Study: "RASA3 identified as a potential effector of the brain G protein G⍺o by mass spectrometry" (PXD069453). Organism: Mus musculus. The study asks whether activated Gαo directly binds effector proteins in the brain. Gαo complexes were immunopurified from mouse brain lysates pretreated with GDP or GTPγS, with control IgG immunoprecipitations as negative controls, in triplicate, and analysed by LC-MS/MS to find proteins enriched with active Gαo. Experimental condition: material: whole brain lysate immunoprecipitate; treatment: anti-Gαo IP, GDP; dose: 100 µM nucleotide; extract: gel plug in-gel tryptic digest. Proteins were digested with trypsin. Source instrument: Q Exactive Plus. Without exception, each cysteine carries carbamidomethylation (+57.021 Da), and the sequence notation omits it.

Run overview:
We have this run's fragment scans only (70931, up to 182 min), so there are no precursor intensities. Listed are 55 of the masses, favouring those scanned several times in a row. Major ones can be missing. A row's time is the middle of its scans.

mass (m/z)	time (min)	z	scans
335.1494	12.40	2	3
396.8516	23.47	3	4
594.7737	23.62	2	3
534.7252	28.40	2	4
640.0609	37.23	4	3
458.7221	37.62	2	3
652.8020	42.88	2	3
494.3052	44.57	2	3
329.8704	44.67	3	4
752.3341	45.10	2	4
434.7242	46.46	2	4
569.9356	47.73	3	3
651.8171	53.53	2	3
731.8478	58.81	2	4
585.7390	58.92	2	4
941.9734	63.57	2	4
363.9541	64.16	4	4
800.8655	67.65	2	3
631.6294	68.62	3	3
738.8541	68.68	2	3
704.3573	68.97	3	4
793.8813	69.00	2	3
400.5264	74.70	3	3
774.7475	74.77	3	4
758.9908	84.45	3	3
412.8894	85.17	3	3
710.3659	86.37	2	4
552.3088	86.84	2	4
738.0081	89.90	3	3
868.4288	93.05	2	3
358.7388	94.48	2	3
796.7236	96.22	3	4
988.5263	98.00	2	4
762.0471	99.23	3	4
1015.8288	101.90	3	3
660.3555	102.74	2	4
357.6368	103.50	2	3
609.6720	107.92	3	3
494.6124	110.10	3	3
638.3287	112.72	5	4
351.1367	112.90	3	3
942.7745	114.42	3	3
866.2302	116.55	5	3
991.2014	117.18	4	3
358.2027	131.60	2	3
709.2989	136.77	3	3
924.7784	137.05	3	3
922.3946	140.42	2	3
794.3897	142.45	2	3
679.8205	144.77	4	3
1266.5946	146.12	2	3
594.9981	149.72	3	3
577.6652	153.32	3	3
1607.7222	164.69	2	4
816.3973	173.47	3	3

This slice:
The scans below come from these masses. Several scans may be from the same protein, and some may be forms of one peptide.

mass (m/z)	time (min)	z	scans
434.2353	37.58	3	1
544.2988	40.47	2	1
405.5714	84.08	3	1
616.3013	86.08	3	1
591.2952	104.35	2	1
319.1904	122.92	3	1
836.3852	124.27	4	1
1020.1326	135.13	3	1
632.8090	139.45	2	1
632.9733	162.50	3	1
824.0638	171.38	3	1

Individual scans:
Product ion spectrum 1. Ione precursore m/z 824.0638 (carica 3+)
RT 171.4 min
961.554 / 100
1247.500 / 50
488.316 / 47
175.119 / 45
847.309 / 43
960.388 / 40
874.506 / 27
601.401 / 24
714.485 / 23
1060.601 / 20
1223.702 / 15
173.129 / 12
First choice: CPQCTAEITGEYVSCLLSLLR
Probability correct: 99%
Source protein: a variant or close relative of Dedicator of cytokinesis protein 3 (Dock3, Q8CIQ7)
Annotation: {"175.12": "y1", "488.32": "y4", "601.40": "y5", "714.49": "y6", "874.51": "y7", "961.55": "y8", "1060.60": "y9", "1223.70": "y10", "847.31": "b7", "960.39": "b8", "1247.50": "b11"}

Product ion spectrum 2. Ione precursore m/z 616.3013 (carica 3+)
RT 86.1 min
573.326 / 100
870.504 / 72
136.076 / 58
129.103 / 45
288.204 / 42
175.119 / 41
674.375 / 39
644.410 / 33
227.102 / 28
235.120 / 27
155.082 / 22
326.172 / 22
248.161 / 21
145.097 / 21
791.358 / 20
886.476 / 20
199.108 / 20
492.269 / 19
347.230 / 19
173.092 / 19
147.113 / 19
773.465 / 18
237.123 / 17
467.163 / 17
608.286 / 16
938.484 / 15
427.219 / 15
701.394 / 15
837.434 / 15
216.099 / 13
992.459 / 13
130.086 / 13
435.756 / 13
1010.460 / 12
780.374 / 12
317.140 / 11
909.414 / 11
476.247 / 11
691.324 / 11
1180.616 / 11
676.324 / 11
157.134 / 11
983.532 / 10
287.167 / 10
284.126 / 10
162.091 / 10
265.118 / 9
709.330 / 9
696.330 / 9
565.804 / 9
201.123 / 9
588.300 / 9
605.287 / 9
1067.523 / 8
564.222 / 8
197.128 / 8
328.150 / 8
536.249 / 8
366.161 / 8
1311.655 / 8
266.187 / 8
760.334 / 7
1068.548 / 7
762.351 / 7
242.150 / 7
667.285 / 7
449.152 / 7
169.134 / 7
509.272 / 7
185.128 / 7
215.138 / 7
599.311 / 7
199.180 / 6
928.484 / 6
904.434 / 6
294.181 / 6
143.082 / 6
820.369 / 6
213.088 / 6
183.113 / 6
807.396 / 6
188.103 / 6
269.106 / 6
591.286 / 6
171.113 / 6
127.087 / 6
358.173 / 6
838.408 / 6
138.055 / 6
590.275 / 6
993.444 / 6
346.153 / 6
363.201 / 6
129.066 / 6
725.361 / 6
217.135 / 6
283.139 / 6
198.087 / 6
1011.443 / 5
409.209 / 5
First choice: ATEPHMLETYTPEVTK
Probability correct: 99%
Source protein: Exportin-7 (Xpo7, Q9EPK7)
Annotation: {"147.11": "y1", "248.16": "y2", "347.23": "y3", "573.33": "y5", "287.17": "y5++", "674.38": "y6", "837.43": "y7", "938.48": "y8", "1067.52": "y9", "1180.62": "y10", "1311.66": "y11", "173.09": "b2", "536.25": "b5", "667.29": "b6", "780.37": "b7", "909.41": "b8", "1010.46": "b9", "129.10": "y1-H2O", "130.09": "y1-NH3", "155.08": "b2-H2O", "284.13": "b3-H2O", "992.46": "b9-H2O", "791.36": "b14-H2O++", "145.10": "a2", "326.17": "internal PEV", "328.15": "internal TEP", "366.16": "internal PHM", "427.22": "internal TPEV", "608.29": "internal PHMLE", "136.08": "imm. Y"}

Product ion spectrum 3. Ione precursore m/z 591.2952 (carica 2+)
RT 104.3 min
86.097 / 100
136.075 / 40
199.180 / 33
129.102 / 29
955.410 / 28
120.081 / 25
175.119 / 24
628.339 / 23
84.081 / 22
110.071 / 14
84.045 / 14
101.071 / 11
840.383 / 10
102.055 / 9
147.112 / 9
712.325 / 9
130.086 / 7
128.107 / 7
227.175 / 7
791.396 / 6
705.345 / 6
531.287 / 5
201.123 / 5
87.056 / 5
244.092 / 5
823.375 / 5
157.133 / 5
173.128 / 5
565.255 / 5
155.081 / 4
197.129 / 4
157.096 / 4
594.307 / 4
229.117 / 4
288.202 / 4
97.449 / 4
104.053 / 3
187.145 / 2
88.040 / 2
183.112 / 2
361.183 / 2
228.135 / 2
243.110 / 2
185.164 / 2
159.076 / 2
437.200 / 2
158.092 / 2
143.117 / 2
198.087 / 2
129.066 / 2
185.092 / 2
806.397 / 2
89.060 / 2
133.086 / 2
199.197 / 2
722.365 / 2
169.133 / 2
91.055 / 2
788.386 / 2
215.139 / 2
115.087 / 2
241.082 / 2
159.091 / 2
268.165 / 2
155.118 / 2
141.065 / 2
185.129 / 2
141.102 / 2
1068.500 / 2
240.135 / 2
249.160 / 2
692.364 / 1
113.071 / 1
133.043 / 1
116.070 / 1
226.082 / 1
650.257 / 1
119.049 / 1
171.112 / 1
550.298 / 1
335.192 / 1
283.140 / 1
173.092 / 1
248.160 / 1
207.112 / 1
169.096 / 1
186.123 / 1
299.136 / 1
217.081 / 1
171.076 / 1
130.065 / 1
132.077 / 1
First choice: LIDQFQMMR
Probability correct: 99%
Source protein: Dedicator of cytokinesis protein 3 (Dock3, Q8CIQ7)
Annotation: {"175.12": "y1", "437.20": "y3", "565.26": "y4", "712.33": "y5", "840.38": "y6", "955.41": "y7", "1068.50": "y8", "227.18": "b2", "158.09": "y1-NH3", "199.18": "a2", "201.12": "internal ID-CO", "229.12": "internal ID", "244.09": "internal DQ", "84.05": "imm. Q-NH3", "86.10": "imm. L/I", "88.04": "imm. D", "101.07": "imm. Q", "104.05": "imm. M", "120.08": "imm. F"}

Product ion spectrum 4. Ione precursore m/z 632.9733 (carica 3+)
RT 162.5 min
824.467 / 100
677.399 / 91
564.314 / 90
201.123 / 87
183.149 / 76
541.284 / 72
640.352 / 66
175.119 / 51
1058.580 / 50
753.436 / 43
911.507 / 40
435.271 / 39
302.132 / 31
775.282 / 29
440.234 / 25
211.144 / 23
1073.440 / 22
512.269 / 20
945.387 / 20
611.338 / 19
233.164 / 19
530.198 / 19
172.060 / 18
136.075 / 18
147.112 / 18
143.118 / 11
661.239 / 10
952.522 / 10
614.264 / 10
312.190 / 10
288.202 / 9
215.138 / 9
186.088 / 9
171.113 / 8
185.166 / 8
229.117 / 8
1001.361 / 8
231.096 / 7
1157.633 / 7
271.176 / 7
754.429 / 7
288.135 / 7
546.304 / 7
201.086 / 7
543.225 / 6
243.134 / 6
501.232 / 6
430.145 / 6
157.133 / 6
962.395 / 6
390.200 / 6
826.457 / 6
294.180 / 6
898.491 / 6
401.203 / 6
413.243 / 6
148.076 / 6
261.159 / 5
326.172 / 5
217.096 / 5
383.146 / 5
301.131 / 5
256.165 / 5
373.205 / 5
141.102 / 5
First choice: NDYHMNLGQFLEFLR
Probability correct: 99%
Source protein: RWD domain-containing protein 2A (Rwdd2a, Q9D9S3)
Annotation: {"175.12": "y1", "288.20": "y2", "435.27": "y3", "564.31": "y4", "677.40": "y5", "824.47": "y6", "952.52": "y7", "530.20": "b4", "661.24": "b5", "775.28": "b6", "945.39": "b8", "1073.44": "b9", "271.18": "y2-NH3", "546.30": "y4-H2O", "390.20": "internal FLE", "136.08": "imm. Y"}
Probably mixed in: DLPITEAVFSALVTGHAR (3+, m/z 633.01): b2 229.12, b3 326.17, y4 440.23, y5 541.28, y6 640.35, y7 753.44, y9 911.51, y10 1058.58

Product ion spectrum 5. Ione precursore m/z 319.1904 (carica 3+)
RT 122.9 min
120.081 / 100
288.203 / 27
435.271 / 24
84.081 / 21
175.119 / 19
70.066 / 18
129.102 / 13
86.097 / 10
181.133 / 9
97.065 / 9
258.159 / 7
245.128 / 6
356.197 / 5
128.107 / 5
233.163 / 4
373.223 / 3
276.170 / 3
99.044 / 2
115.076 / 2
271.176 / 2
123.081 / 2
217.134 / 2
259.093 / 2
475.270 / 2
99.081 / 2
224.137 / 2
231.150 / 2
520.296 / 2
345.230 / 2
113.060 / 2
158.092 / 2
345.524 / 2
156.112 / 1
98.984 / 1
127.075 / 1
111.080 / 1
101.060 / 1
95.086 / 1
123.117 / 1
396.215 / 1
First choice: KFPFFLR at M+1
Probability correct: 98%
Source protein: Dedicator of cytokinesis protein 3 (Dock3, Q8CIQ7) (or a close relative)
Annotation: {"175.12": "y1", "288.20": "y2", "435.27": "y3", "276.17": "b2", "373.22": "b3", "520.30": "b4", "158.09": "y1-NH3", "271.18": "y2-NH3", "258.16": "b2-H2O", "356.20": "b3-NH3", "345.23": "a3", "217.13": "internal FP-CO", "245.13": "internal FP", "70.07": "imm. P", "84.08": "imm. K-NH3", "86.10": "imm. L/I", "120.08": "imm. F"}

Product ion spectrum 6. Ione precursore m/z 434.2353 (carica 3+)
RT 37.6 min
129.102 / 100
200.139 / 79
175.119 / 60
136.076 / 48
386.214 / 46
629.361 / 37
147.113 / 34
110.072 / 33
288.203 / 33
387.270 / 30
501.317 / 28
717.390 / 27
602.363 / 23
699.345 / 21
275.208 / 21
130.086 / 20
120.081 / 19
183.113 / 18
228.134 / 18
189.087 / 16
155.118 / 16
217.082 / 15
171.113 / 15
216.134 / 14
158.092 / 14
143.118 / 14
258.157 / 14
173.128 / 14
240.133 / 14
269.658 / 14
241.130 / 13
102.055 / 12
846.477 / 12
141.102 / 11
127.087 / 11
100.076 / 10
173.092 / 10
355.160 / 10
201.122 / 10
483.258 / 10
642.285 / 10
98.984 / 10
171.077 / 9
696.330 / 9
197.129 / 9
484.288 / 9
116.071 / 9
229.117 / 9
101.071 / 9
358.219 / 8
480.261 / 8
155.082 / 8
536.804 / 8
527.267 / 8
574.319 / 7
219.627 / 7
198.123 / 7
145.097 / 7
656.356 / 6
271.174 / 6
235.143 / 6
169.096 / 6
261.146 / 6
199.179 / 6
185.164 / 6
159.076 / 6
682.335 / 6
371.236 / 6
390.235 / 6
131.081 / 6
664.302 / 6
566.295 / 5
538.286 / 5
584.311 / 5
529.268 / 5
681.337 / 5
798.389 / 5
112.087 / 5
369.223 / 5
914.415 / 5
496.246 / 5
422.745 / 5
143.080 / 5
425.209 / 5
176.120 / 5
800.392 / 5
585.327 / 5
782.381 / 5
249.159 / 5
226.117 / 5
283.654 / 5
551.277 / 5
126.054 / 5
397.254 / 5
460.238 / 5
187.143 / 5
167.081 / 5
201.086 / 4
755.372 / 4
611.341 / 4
First choice: TRQPTDTNVIR
Probability correct: 99%
Source protein: Tetratricopeptide repeat protein 9A (Ttc9, Q3V038)
Annotation: {"175.12": "y1", "288.20": "y2", "387.27": "y3", "501.32": "y4", "602.36": "y5", "717.39": "y6", "258.16": "b2", "386.21": "b3", "483.26": "b4", "584.31": "b5", "699.35": "b6", "800.39": "b7", "914.42": "b8", "158.09": "y1-NH3", "271.17": "y2-NH3", "484.29": "y4-NH3", "585.33": "y5-NH3", "241.13": "b2-NH3", "566.30": "b5-H2O", "283.65": "b5-H2O++", "681.34": "b6-H2O", "782.38": "b7-H2O", "358.22": "a3", "101.07": "imm. Q", "112.09": "imm. R-NH3", "176.12": "y1 isotope"}

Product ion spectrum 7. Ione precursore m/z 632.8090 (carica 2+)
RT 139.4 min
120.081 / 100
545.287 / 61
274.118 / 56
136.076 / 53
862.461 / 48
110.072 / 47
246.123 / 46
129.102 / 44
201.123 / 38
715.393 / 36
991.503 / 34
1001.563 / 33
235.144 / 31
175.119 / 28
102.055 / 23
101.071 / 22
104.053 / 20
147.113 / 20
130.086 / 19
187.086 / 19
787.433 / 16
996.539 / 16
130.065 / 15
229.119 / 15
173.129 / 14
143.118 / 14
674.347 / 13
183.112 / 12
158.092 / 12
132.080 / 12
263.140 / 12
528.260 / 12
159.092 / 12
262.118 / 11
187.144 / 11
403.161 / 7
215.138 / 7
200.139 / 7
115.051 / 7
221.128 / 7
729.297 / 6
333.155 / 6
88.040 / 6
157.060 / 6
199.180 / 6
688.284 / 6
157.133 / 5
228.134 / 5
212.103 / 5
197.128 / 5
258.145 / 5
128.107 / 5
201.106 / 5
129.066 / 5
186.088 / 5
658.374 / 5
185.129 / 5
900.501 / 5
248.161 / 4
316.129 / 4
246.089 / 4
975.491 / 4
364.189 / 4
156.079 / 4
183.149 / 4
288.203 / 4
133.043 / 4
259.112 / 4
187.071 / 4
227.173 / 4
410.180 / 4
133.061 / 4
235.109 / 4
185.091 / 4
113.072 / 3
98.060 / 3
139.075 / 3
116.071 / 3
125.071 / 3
First choice: SWEFGIPLCR
Probability correct: 99%
Source protein: Dedicator of cytokinesis protein 3 (Dock3, Q8CIQ7)
Annotation: {"175.12": "y1", "545.29": "y4", "658.37": "y5", "715.39": "y6", "862.46": "y7", "991.50": "y8", "274.12": "b2", "403.16": "b3", "158.09": "y1-NH3", "528.26": "y4-NH3", "246.12": "a2", "102.06": "imm. E", "120.08": "imm. F", "133.04": "imm. C(cam)", "159.09": "imm. W"}

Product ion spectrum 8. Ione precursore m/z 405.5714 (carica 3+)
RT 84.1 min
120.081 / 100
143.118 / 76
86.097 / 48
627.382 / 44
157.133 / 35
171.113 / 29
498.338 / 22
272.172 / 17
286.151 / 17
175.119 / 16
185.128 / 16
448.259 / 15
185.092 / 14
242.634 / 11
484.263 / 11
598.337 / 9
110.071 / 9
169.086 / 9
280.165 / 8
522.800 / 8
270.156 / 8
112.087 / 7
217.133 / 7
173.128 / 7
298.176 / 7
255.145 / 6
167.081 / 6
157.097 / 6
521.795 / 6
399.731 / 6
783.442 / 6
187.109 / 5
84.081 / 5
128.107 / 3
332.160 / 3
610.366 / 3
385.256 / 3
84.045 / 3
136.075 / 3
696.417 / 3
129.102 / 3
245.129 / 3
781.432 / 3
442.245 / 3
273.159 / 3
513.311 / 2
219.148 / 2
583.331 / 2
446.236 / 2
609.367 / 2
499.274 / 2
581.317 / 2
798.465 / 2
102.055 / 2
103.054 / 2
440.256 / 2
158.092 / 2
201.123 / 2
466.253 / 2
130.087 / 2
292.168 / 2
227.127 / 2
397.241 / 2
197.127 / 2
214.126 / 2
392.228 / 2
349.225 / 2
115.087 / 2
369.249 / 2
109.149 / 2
First choice: unassigned

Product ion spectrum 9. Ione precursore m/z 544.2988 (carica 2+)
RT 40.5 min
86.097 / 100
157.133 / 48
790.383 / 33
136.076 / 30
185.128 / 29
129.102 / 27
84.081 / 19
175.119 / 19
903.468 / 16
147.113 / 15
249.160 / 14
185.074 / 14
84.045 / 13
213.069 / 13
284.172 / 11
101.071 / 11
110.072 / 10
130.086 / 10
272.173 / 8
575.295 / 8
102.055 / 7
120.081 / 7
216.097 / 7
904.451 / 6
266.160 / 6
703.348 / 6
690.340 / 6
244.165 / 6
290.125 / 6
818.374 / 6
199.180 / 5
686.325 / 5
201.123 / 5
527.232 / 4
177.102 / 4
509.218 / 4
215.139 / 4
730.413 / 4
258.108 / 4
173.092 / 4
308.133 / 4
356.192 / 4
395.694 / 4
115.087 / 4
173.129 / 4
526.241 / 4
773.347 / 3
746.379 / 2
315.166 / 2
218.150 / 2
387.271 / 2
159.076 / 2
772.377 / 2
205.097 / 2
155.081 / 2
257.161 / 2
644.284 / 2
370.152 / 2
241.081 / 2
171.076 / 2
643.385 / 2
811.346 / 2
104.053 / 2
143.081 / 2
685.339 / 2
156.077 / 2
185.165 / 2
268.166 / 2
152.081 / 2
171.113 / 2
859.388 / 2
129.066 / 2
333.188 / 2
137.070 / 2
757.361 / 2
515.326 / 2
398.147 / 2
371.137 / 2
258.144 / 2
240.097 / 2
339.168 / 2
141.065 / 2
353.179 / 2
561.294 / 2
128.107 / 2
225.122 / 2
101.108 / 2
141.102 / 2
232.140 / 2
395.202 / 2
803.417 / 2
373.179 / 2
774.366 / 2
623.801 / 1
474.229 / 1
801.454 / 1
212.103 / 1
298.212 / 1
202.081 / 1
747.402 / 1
First choice: ALISQYQHK
Probability correct: 99%
Source protein: Dedicator of cytokinesis protein 3 (Dock3, Q8CIQ7)
Annotation: {"147.11": "y1", "284.17": "y2", "575.30": "y4", "703.35": "y5", "790.38": "y6", "395.69": "y6++", "903.47": "y7", "185.13": "b2", "298.21": "b3", "129.10": "y1-H2O", "130.09": "y1-NH3", "266.16": "y2-H2O", "395.20": "y3-NH3", "686.33": "y5-NH3", "772.38": "y6-H2O", "157.13": "a2", "173.13": "internal IS-CO", "201.12": "internal IS", "216.10": "internal SQ", "84.05": "imm. Q-NH3", "84.08": "imm. K-NH3", "86.10": "imm. L/I", "101.07": "imm. Q", "101.11": "imm. K", "110.07": "imm. H", "136.08": "imm. Y"}

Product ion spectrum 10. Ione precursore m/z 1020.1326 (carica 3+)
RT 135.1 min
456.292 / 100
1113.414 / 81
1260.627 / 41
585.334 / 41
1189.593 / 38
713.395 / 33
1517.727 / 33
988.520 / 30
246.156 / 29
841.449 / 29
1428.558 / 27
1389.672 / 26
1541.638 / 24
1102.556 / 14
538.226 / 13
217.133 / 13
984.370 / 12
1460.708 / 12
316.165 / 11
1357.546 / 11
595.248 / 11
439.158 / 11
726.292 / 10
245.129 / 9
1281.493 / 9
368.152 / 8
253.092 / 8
First choice: DHGEVGMEEEPFALGAEASNFQQEPIAR
Probability correct: 99%
Source protein: Synaptopodin (Synpo, Q8CC35)
Annotation: {"246.16": "y2", "456.29": "y4", "585.33": "y5", "713.40": "y6", "841.45": "y7", "988.52": "y8", "1102.56": "y9", "1189.59": "y10", "1260.63": "y11", "1389.67": "y12", "1460.71": "y13", "1517.73": "y14", "253.09": "b2", "439.16": "b4", "538.23": "b5", "595.25": "b6", "726.29": "b7", "984.37": "b9", "1113.41": "b10", "1357.55": "b12", "1428.56": "b13", "1541.64": "b14", "217.13": "internal PF-CO", "245.13": "internal PF", "316.17": "internal PFA"}

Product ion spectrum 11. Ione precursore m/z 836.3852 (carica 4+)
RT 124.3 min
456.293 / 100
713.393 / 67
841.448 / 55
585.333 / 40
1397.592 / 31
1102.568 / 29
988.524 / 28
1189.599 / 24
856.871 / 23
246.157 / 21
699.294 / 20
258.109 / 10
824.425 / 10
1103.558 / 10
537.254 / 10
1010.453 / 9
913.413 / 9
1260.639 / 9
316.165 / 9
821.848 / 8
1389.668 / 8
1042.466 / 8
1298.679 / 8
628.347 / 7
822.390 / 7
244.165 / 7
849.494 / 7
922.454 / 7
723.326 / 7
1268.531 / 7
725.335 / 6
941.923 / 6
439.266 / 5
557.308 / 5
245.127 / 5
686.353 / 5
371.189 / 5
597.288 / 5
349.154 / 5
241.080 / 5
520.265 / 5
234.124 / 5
Relative to scan 10, the neutral mass is about 284.14 Da heavier. The peaks in common include that scan's y5, y6, y7, y8, y9, y10, y11 and y12. Shifted by that mass: that scan's b9 to 1268.53 (b11 here).
First choice: QRDHGEVGMEEEPFALGAEASNFQQEPIAR
Probability correct: 90%
Source protein: Synaptopodin (Synpo, Q8CC35)
Annotation: {"246.16": "y2", "456.29": "y4", "585.33": "y5", "713.39": "y6", "841.45": "y7", "988.52": "y8", "1102.57": "y9", "1189.60": "y10", "1260.64": "y11", "1389.67": "y12", "537.25": "b4", "723.33": "b6", "822.39": "b7", "1010.45": "b9", "1268.53": "b11", "1397.59": "b12", "699.29": "b12++", "856.87": "b15++", "913.41": "b16++", "941.92": "b17++", "439.27": "y4-NH3", "824.43": "y7-NH3", "245.13": "internal PF", "258.11": "internal QE", "316.17": "internal PFA", "349.15": "internal SNF", "557.31": "internal PFALGA"}

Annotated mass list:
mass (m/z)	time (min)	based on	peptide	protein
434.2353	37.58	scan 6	TRQPTDTNVIR	Ttc9
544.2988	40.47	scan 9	ALISQYQHK	Dock3
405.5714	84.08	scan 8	not assigned	-
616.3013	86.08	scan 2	ATEPHMLETYTPEVTK	Xpo7
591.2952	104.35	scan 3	LIDQFQMMR	Dock3
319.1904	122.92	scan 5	KFPFFLR at M+1	Dock3 (or a close relative)
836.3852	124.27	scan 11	QRDHGEVGMEEEPFALGAEASNFQQEPIAR	Synpo
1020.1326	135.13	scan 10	DHGEVGMEEEPFALGAEASNFQQEPIAR	Synpo
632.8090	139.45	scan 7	SWEFGIPLCR	Dock3
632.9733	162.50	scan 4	NDYHMNLGQFLEFLR	Rwdd2a
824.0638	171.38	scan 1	CPQCTAEITGEYVSCLLSLLR	a variant or close relative of Dock3

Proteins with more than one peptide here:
- Scans 1, 3, 5, 7 and 9: 5 peptides of Dedicator of cytokinesis protein 3 (Dock3, Q8CIQ7) or of its close relatives.
- Scans 10 and 11: 2 peptides of Synaptopodin (Synpo, Q8CC35). These scans cover residues 639-668 of its 929 residues.